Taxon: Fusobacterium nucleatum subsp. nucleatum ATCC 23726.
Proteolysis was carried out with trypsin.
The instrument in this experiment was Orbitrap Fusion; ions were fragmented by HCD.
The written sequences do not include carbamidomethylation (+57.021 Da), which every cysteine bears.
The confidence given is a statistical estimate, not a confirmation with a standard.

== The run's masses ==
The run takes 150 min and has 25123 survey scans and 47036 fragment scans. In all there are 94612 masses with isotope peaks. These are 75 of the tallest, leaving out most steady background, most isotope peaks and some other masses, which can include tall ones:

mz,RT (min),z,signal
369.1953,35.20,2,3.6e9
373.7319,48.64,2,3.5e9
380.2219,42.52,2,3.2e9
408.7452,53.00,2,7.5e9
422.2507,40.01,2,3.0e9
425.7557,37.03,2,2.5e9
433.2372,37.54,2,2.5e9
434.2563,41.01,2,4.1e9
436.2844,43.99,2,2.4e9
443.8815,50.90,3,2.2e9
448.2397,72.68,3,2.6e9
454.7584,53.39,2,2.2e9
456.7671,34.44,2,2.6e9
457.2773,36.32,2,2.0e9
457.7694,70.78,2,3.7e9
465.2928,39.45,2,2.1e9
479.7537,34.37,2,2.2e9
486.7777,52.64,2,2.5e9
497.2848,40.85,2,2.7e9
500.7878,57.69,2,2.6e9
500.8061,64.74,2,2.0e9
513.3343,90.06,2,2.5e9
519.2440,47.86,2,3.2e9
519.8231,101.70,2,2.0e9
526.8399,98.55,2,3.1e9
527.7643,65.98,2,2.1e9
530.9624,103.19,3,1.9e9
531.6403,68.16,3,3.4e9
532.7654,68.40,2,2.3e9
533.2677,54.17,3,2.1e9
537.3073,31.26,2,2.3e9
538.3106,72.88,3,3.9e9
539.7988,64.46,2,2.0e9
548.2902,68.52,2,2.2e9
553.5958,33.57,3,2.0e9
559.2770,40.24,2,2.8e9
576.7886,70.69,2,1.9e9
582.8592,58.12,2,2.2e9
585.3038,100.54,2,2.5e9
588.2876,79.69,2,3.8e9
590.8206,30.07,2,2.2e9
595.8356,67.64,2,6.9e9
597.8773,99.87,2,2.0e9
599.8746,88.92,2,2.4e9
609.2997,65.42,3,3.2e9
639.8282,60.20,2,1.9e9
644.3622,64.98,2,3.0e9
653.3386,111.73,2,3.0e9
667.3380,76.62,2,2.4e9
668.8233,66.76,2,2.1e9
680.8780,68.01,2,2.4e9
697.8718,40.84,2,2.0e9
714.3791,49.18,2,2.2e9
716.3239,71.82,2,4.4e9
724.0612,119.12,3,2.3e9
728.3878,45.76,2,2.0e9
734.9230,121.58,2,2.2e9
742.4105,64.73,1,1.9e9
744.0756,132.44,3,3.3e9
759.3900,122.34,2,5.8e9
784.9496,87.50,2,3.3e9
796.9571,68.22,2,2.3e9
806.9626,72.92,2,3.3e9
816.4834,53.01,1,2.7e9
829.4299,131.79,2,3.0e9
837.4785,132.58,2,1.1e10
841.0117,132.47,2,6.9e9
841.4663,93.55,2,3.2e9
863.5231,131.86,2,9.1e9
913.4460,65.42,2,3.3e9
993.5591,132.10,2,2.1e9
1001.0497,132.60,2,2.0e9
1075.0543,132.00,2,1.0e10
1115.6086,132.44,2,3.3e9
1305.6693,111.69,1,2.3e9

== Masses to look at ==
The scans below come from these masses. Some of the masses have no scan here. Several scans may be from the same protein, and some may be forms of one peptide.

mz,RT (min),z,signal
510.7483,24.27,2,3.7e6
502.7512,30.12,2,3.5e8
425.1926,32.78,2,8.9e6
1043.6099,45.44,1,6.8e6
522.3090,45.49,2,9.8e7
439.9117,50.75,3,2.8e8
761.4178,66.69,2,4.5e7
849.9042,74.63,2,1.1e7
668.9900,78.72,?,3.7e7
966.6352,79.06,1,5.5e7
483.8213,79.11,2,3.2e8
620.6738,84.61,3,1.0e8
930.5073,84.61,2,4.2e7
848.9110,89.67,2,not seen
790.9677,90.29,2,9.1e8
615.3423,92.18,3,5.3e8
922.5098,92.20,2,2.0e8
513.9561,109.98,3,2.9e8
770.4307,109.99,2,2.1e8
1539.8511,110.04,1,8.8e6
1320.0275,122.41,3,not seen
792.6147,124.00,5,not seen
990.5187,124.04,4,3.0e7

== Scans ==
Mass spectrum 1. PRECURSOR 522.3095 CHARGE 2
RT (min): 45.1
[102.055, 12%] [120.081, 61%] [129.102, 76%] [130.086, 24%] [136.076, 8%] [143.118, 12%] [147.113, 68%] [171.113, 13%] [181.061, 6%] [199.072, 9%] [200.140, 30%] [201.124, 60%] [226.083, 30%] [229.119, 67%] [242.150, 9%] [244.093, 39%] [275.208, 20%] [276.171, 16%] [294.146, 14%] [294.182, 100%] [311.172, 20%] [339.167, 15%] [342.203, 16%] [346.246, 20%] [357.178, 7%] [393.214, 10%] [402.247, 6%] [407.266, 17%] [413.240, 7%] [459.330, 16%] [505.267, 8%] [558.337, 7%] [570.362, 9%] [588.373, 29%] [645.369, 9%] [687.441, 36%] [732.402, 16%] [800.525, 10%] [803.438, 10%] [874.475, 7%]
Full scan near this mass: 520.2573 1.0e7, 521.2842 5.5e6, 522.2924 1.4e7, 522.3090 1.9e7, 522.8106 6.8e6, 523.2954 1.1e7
Assignment: ENIVEIAKK (99%)
Peaks accounted for:
- a1, 102.055
- y1-H2O, 129.102
- y1-NH3, 130.086
- y1, 147.113
- b2-H2O, 226.083
- b2, 244.093
- y2, 275.208
- b3-H2O, 339.167
- internal-IVE, 342.203
- y3, 346.246
- b3, 357.178
- internal-VEIA, 413.240
- y4, 459.330
- y5-H2O, 570.362
- y5, 588.373
- y6, 687.441
- y7, 800.525
Apparently also in the isolation window: GLAASSGVAVGR (2+), giving b2 171.113, b3 242.150, y4 402.247, y6 558.337, y7 645.369, y8 732.402, y9 803.438, y10 874.475

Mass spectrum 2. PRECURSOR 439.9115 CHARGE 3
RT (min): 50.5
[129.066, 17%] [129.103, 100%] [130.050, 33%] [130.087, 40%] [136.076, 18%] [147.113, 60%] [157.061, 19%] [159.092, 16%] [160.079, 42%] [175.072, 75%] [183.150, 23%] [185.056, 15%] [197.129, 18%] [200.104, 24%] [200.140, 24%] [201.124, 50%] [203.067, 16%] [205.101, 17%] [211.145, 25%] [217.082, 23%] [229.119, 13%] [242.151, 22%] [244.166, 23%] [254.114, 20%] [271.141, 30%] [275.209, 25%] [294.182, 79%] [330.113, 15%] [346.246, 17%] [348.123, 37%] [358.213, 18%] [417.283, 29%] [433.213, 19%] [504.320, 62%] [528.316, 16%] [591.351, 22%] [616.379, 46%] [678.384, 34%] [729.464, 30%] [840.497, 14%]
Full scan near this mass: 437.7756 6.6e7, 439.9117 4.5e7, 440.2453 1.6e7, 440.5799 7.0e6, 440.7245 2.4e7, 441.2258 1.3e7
Assignment: MTDIQIAQAAKK (99%)
Peaks accounted for:
- y1-H2O, 129.103
- y1-NH3, 130.087
- y1, 147.113
- a2, 205.101
- internal-AQA, 271.141
- y2, 275.209
- b3-H2O, 330.113
- y3, 346.246
- b3, 348.123
- y4, 417.283
- y5-NH3, 528.316
- y6, 616.379
- y7, 729.464
- y8-NH3, 840.497

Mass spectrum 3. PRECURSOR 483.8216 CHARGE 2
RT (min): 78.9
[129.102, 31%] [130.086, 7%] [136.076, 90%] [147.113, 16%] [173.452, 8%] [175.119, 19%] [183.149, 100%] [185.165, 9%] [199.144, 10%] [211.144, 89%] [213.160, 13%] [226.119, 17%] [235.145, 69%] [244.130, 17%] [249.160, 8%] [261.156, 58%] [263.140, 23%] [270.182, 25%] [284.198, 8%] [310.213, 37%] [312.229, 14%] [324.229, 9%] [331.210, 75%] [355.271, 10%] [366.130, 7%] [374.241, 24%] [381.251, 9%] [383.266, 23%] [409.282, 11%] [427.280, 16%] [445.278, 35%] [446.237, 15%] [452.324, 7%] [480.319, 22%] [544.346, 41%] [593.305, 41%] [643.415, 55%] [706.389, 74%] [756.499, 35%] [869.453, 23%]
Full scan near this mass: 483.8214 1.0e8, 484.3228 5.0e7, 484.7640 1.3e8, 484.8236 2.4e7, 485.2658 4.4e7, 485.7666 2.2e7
Assignment: LPLVVAINK (99%)
Peaks accounted for:
- y1-H2O, 129.102
- y1-NH3, 130.086
- y1, 147.113
- a2, 183.149
- internal-LV-CO, 185.165
- internal-VV, 199.144
- b2, 211.144
- internal-LV, 213.160
- y2-NH3, 244.130
- y2, 261.156
- internal-VVA, 270.182
- internal-VAI, 284.198
- internal-PLV, 310.213
- internal-LVV, 312.229
- b3, 324.229
- y3, 374.241
- internal-LVVA, 383.266
- internal-PLVV, 409.282
- y8^2, 427.280
- y4, 445.278
- internal-PLVVA, 480.319
- y5, 544.346
- y6, 643.415
- y7, 756.499
Apparently also in the isolation window: VYLFDGVR (2+), giving y1 175.119, b2 263.140, y3 331.210, y4 446.237, y5 593.305, y6 706.389, y7 869.453

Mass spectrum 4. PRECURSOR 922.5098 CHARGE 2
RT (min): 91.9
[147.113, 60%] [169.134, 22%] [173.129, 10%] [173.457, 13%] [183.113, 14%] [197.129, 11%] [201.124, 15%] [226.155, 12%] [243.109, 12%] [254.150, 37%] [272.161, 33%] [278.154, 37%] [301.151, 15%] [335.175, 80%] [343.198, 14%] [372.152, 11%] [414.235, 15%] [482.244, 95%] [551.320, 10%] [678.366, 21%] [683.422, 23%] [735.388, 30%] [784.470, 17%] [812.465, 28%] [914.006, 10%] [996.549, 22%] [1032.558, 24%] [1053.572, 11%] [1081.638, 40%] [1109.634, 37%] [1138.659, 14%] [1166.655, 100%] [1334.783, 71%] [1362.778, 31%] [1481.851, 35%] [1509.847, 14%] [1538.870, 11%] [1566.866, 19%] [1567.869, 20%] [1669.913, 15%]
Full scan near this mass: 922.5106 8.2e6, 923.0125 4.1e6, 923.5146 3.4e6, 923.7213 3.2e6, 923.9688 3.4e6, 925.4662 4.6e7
Assignment: LSAAAIREPSLGPVFGMK (99%)
Peaks accounted for:
- y1, 147.113
- internal-PV-CO, 169.134
- a2, 173.129
- b2-H2O, 183.113
- internal-PV, 197.129
- b2, 201.124
- b3-H2O, 254.150
- b3, 272.161
- y2, 278.154
- internal-SAAA, 301.151
- y3, 335.175
- b4, 343.198
- b5, 414.235
- y4, 482.244
- internal-PSLGPV, 551.320
- y6, 678.366
- b7, 683.422
- y7, 735.388
- a8, 784.470
- b8, 812.465
- b10, 996.549
- y10, 1032.558
- a11, 1081.638
- b11, 1109.634
- a12, 1138.659
- b12, 1166.655
- a14, 1334.783
- b14, 1362.778
- a15, 1481.851
- b15, 1509.847
- a16, 1538.870
- b16, 1566.866
- b16 13C, 1567.869

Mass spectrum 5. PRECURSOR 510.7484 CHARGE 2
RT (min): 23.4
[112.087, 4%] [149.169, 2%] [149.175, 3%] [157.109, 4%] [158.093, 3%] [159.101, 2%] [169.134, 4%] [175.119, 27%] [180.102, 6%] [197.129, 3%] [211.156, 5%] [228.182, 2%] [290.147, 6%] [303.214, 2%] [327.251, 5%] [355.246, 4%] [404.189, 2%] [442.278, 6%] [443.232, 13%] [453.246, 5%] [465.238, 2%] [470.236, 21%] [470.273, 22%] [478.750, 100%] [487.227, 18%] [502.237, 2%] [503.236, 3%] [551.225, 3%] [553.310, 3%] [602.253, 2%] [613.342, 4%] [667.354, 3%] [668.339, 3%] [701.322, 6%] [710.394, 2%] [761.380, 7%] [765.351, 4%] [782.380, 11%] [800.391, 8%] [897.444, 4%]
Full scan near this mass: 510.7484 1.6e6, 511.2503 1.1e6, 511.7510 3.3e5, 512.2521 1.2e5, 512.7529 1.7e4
Assignment: RVVDM(ox)NDR (99%)
Peaks accounted for:
- imm(R-NH3), 112.087
- y1-H2O, 157.109
- y1-NH3, 158.093
- y1, 175.119
- a2, 228.182
- y2, 290.147
- a3, 327.251
- b3, 355.246
- y3, 404.189
- a4, 442.278
- b4-NH3, 453.246
- b4, 470.273
- prec-CH4SO^2, 478.750
- y4-CH4SO, 487.227
- prec-NH3^2, 502.237
- y4, 551.225
- b5-CH4SO, 553.310
- y5-CH4SO, 602.253
- b6-CH4SO, 667.354
- y6-CH4SO, 701.322
- b7-CH4SO, 782.380
- y7-CH4SO, 800.391

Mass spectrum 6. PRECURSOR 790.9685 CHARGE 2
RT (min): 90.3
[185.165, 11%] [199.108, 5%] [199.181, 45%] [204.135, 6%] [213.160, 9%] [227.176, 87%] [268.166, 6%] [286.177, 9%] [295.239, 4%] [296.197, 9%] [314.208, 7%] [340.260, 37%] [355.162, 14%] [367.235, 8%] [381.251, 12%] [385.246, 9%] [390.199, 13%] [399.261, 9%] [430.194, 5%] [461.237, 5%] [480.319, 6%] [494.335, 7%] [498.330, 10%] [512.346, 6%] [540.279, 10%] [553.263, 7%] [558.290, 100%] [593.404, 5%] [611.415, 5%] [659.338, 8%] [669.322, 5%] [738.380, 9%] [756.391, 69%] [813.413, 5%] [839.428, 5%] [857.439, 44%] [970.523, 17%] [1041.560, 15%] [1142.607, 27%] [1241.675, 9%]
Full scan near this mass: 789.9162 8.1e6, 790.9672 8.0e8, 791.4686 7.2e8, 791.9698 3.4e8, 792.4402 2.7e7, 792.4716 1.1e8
Assignment: LILVTAITPTPAGEGK (99%)
Peaks accounted for:
- internal-LV-CO, 185.165
- internal-TP, 199.108
- a2, 199.181
- y2, 204.135
- internal-LV, 213.160
- b2, 227.176
- internal-TAI-H2O, 268.166
- internal-TAI, 286.177
- internal-LVT-H2O, 296.197
- internal-LVT, 314.208
- b3, 340.260
- internal-PAGE, 355.162
- internal-LVTA, 385.246
- y4, 390.199
- y5, 461.237
- y6-H2O, 540.279
- internal-PTPAGE, 553.263
- y6, 558.290
- b6-H2O, 593.404
- b6, 611.415
- y7, 659.338
- y8-H2O, 738.380
- y8, 756.391
- y9-H2O, 839.428
- y9, 857.439
- y10, 970.523
- y11, 1041.560
- y12, 1142.607
- y13, 1241.675

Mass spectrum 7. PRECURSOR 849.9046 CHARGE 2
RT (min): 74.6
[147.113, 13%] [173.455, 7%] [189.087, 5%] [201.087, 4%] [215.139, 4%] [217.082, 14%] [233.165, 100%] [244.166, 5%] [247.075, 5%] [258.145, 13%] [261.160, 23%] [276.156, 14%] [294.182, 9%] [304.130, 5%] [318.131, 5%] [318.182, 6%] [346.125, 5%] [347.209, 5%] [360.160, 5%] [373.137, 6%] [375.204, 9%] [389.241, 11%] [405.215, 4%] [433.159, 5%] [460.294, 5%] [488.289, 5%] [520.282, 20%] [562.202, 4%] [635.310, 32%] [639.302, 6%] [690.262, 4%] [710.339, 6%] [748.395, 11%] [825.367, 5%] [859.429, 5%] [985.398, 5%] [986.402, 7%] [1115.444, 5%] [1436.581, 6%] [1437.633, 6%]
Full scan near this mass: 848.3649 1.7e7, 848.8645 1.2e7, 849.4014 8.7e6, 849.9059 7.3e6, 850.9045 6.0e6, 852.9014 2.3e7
Assignment: FITDTDEQIDMIEK as its M+1 isotope (99%)
Peaks accounted for:
- y1, 147.113
- internal-TD-CO, 189.087
- internal-IT, 215.139
- internal-TD, 217.082
- a2, 233.165
- internal-DM, 247.075
- y2-H2O, 258.145
- b2, 261.160
- y2, 276.156
- internal-TDT, 318.131
- internal-TDE, 346.125
- internal-IDM, 360.160
- internal-DEQ, 373.137
- y3, 389.241
- internal-TDTD, 433.159
- y4, 520.282
- y5, 635.310
- y6, 748.395
- y7-NH3, 859.429
- y12, 1437.633

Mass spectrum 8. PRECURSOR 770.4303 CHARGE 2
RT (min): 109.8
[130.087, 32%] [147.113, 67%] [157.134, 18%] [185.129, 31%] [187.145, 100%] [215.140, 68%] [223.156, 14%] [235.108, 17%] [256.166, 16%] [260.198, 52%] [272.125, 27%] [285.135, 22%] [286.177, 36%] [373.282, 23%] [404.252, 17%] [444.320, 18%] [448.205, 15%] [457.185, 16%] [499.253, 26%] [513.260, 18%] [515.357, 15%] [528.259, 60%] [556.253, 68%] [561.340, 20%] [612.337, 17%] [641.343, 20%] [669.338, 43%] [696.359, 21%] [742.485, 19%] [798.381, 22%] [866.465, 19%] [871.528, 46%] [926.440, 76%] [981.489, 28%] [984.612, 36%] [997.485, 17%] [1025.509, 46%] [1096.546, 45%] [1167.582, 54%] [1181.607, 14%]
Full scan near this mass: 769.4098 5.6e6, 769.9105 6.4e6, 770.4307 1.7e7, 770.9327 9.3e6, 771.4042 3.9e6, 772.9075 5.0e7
Assignment: VGDFHIEGAVAALLK (99%)
Peaks accounted for:
- y1-NH3, 130.087
- y1, 147.113
- internal-AL-CO, 157.134
- internal-AL, 185.129
- internal-AAL, 256.166
- y2, 260.198
- b3, 272.125
- internal-FH, 285.135
- y3, 373.282
- y4, 444.320
- internal-GDFH, 457.185
- b10^2, 513.260
- y5, 515.357
- a5, 528.259
- b5, 556.253
- y11^2, 561.340
- a6, 641.343
- b6, 669.338
- y8, 742.485
- b7, 798.381
- y9, 871.528
- b9, 926.440
- y10, 984.612
- b10, 1025.509
- b11, 1096.546
- b12, 1167.582
Apparently also in the isolation window: TLAASIDGIYEASVK (2+), giving b2 215.140, b3 286.177, y4 404.252, y6 696.359, y8 866.465, y9 981.489, y11 1181.607

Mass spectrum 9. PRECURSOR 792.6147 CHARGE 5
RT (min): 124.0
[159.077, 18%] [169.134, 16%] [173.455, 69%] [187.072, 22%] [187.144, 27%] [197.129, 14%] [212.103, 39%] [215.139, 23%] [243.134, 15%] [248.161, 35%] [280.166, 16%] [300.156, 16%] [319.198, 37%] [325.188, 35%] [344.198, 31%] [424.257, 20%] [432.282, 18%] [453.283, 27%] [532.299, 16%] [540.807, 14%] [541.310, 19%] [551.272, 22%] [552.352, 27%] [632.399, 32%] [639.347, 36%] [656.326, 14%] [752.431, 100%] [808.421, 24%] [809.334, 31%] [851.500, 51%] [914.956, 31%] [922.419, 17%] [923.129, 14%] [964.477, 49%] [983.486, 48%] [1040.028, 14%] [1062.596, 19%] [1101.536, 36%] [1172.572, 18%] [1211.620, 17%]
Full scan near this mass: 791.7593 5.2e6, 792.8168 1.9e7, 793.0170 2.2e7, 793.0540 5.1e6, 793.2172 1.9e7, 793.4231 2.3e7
Assignment: DAIKPNLVQTLENTPVFIHGGPFANIAHGCN(deam)SILATK (90%)
Peaks accounted for:
- a2, 159.077
- internal-PV-CO, 169.134
- b2, 187.072
- internal-TL-CO, 187.144
- internal-PV, 197.129
- internal-PN, 212.103
- internal-TL, 215.139
- internal-LE, 243.134
- y2, 248.161
- b3, 300.156
- y3, 319.198
- internal-PNL, 325.188
- internal-PVF, 344.198
- internal-PNLV, 424.257
- y4, 432.282
- internal-IKPN, 453.283
- b10-NH3^2, 532.299
- b10^2, 540.807
- b10^2 13C, 541.310
- y10^2, 551.272
- y6, 632.399
- b6, 639.347
- b7, 752.431
- b8, 851.500
- y18^2, 914.956
- y9, 964.477
- y19^2, 983.486
- y20^2, 1040.028
- b10-H2O, 1062.596
- y10, 1101.536
- y11, 1172.572
- y23^2, 1211.620

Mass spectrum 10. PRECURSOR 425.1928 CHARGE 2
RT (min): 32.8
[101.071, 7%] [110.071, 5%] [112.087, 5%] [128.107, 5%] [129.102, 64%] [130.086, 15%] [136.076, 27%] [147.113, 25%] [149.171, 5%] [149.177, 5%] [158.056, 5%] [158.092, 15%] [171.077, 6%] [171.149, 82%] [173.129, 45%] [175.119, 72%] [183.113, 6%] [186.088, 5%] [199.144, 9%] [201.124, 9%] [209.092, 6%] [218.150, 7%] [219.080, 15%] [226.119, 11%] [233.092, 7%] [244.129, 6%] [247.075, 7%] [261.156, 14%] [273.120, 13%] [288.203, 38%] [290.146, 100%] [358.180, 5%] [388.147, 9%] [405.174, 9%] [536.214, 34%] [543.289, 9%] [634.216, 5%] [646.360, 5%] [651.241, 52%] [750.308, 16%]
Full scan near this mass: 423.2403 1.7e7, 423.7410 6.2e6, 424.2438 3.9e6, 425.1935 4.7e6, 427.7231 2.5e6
Assignment: VVDMN(deam)DR (99%)
Peaks accounted for:
- imm(R-NH3), 112.087
- y1-NH3, 158.092
- a2, 171.149
- y1, 175.119
- b2, 199.144
- internal-DM-CO, 219.080
- internal-DM, 247.075
- y2-NH3, 273.120
- y2, 290.146
- y3-NH3, 388.147
- y3, 405.174
- y4, 536.214
- y5-NH3, 634.216
- y5, 651.241
- y6, 750.308

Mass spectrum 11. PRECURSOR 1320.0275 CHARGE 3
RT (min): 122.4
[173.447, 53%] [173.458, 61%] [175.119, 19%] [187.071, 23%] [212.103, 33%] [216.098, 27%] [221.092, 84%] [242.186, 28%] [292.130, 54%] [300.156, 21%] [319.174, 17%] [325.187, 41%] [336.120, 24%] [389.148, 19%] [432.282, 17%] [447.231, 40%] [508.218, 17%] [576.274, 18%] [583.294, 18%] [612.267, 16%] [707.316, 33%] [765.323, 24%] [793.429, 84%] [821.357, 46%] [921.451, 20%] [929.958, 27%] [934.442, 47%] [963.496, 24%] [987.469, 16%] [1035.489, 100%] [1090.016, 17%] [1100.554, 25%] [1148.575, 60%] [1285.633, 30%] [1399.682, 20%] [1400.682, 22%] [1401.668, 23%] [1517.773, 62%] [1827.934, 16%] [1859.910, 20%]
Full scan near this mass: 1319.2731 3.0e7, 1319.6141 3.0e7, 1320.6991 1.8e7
Compared with scan 9, the neutral mass is about 0.98 Da lighter. Recurring here: that scan's b2, b3 and y4. Shifted by that mass: that scan's y9 to 963.496, y10 to 1100.554.
Assignment: DAIKPNLVQTLENTPVFIHGGPFANIAHGCNSILATK (60%)
Peaks accounted for:
- b2, 187.071
- b3, 300.156
- y4, 432.282
- y9, 963.496
- y10, 1100.554
- y18, 1827.934

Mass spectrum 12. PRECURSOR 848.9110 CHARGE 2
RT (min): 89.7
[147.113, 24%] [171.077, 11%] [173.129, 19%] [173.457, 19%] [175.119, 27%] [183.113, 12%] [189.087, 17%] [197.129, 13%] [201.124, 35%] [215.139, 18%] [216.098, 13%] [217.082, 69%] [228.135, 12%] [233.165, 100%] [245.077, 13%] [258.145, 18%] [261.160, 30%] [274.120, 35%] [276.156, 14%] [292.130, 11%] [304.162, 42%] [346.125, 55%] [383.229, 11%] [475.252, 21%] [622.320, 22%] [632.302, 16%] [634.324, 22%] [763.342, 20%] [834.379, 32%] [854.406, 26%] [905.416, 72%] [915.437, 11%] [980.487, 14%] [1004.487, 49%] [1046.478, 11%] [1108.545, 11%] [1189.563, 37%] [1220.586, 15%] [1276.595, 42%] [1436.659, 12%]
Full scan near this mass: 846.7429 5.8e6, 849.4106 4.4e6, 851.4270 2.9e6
Assignment: FITDTDEQINMIEK (90%)
Peaks accounted for:
- y1, 147.113
- a2, 233.165
- y2-H2O, 258.145
- b2, 261.160
- y2, 276.156
- internal-TDE, 346.125
- y5, 634.324
- b9-NH3, 1046.478
- y10, 1220.586
- y12, 1436.659
Apparently also in the isolation window: GSFMSGQVAAMVNDER (2+), giving y1 175.119, b3 292.130, y2 304.162, y5 632.302, y6 763.342, y7 834.379, y8 905.416, y9 1004.487, y11 1189.563, y12 1276.595

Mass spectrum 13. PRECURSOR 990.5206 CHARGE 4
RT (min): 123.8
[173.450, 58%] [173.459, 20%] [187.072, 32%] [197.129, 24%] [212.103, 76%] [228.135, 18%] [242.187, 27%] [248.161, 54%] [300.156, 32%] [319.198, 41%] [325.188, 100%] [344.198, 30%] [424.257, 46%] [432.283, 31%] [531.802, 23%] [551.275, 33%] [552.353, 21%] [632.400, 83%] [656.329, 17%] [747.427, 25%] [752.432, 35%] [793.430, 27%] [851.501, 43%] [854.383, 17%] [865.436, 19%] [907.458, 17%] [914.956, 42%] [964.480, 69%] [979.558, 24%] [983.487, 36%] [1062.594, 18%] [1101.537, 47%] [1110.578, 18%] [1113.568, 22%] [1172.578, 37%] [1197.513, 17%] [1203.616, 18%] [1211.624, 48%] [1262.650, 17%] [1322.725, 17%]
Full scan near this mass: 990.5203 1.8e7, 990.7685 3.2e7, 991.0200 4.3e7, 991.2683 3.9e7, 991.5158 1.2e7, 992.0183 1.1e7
The same neutral mass as scan 9, in a different charge state and at about the same time. The peaks in common include that scan's y6, y9, y10, y10^2, y11, y18^2, y19^2 and y23^2.
Assignment: DAIKPNLVQTLENTPVFIHGGPFANIAHGCN(deam)SILATK (99%)
Peaks accounted for:
- b2, 187.072
- internal-PV, 197.129
- internal-PN, 212.103
- internal-NL, 228.135
- internal-IK, 242.187
- y2, 248.161
- b3, 300.156
- y3, 319.198
- internal-PNL, 325.188
- internal-PVF, 344.198
- internal-PNLV, 424.257
- y4, 432.283
- b10-H2O^2, 531.802
- y10^2, 551.275
- y6, 632.400
- y7, 747.427
- b7, 752.432
- b8, 851.501
- y8, 907.458
- y18^2, 914.956
- y9, 964.480
- b9, 979.558
- y19^2, 983.487
- b10-H2O, 1062.594
- y10, 1101.537
- y21^2, 1113.568
- y11, 1172.578
- y23^2, 1211.624
- b12, 1322.725

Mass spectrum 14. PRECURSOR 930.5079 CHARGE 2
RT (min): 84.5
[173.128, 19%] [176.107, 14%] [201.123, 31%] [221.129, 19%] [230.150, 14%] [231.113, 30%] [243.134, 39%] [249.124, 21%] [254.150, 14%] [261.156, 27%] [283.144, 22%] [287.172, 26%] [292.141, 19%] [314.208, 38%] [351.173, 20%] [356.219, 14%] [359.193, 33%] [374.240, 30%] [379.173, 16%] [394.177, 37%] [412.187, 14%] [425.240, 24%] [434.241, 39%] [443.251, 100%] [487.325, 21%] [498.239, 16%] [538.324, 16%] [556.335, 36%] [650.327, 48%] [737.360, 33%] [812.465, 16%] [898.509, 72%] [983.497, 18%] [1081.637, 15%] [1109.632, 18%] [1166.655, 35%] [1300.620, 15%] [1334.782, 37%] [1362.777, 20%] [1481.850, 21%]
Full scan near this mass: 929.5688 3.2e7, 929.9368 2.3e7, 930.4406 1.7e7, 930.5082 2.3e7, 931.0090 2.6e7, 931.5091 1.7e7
Compared with scan 4, the neutral mass is about 16.00 Da heavier. Recurring here: scan 4's b2, b8, b11, b12 and b14. Shifted by that mass: scan 4's y3 to 351.173, y4 to 498.239.
Assignment: LSAAAIREPSLGPVFGM(ox)K (90%)
Peaks accounted for:
- a2, 173.128
- b2, 201.123
- y2-CH4SO, 230.150
- b3-H2O, 254.150
- y3-CH4SO, 287.172
- y3, 351.173
- y4-CH4SO, 434.241
- y4, 498.239
- b8, 812.465
- prec-CH4SO^2, 898.509
- a11, 1081.637
- b11, 1109.632
- b12, 1166.655
- a14, 1334.782
- b14, 1362.777
Apparently also in the isolation window: FTYFTSEFVSPGHPDK (2+), giving b2 249.124, y3 359.193, b3 412.187, y6 650.327, y7 737.360, y9 983.497, y12 1300.620

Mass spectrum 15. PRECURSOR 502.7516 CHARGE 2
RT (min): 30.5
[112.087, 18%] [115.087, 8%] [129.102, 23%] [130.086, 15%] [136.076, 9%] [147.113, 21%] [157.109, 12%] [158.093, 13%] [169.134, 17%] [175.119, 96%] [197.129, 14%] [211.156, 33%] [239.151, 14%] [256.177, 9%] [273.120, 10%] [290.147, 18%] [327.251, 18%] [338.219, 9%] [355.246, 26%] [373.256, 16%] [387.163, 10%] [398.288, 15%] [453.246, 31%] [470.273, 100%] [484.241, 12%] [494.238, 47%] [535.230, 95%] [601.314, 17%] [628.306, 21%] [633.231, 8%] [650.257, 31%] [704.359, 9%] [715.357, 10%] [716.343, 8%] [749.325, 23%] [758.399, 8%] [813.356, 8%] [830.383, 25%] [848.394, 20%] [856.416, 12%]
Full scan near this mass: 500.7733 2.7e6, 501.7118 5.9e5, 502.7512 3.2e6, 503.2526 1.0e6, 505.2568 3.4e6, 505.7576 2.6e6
Against scan 5, this peptide measures about 15.99 Da lighter. The peaks in common include that scan's b3, b4, y1 and y2. Shifted by that mass: scan 5's y4 to 535.230.
Assignment: RVVDMNDR (99%)
Peaks accounted for:
- imm(R-NH3), 112.087
- y1-H2O, 157.109
- y1-NH3, 158.093
- y1, 175.119
- b2-NH3, 239.151
- b2, 256.177
- y2-NH3, 273.120
- y2, 290.147
- a3, 327.251
- b3-NH3, 338.219
- b3, 355.246
- y3-NH3, 387.163
- b4-NH3, 453.246
- b4, 470.273
- prec-NH3^2, 494.238
- y4, 535.230
- b5, 601.314
- y5-NH3, 633.231
- y5, 650.257
- b6, 715.357
- y6, 749.325
- b7-NH3, 813.356
- b7, 830.383
- y7, 848.394

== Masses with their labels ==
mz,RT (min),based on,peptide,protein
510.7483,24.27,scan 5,RVVDM(ox)NDR,fhs
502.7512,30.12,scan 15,RVVDMNDR,fhs
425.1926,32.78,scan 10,VVDMN(deam)DR,fhs
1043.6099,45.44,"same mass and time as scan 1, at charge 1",ENIVEIAKK,fhs
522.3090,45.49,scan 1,ENIVEIAKK,fhs
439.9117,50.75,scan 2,MTDIQIAQAAKK,fhs
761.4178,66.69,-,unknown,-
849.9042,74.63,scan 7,FITDTDEQIDMIEK as its M+1 isotope,fhs (or a close relative)
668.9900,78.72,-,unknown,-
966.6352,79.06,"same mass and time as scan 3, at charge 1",LPLVVAINK,fhs
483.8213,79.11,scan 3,LPLVVAINK,fhs
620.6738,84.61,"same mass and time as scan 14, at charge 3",LSAAAIREPSLGPVFGM(ox)K,fhs
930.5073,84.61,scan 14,LSAAAIREPSLGPVFGM(ox)K,fhs
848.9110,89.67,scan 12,FITDTDEQINMIEK,fhs
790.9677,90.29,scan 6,LILVTAITPTPAGEGK,fhs
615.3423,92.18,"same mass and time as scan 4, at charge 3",LSAAAIREPSLGPVFGMK,fhs
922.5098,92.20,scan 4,LSAAAIREPSLGPVFGMK,fhs
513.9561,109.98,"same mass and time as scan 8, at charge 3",VGDFHIEGAVAALLK,fhs
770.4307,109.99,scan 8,VGDFHIEGAVAALLK,fhs
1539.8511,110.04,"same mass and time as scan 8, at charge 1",VGDFHIEGAVAALLK,fhs
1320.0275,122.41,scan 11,DAIKPNLVQTLENTPVFIHGGPFANIAHGCNSILATK (uncertain),"fhs, if the peptide is right"
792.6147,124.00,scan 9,DAIKPNLVQTLENTPVFIHGGPFANIAHGCN(deam)SILATK,fhs
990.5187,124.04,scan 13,DAIKPNLVQTLENTPVFIHGGPFANIAHGCN(deam)SILATK,fhs

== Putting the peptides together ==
- Scans 1, 2, 3, 4, 5, 6, 7, 8, 9, 10, 12, 13, 14 and 15: 11 peptides of Formate--tetrahydrofolate ligase (fhs, Q8RHF4). These scans cover residues 1-21, 54-69, 86-103, 163-170, 233-284 and 360-382 of its 544 residues. 1 of the peptides could also come from a close relative. Scan 11 may belong here too.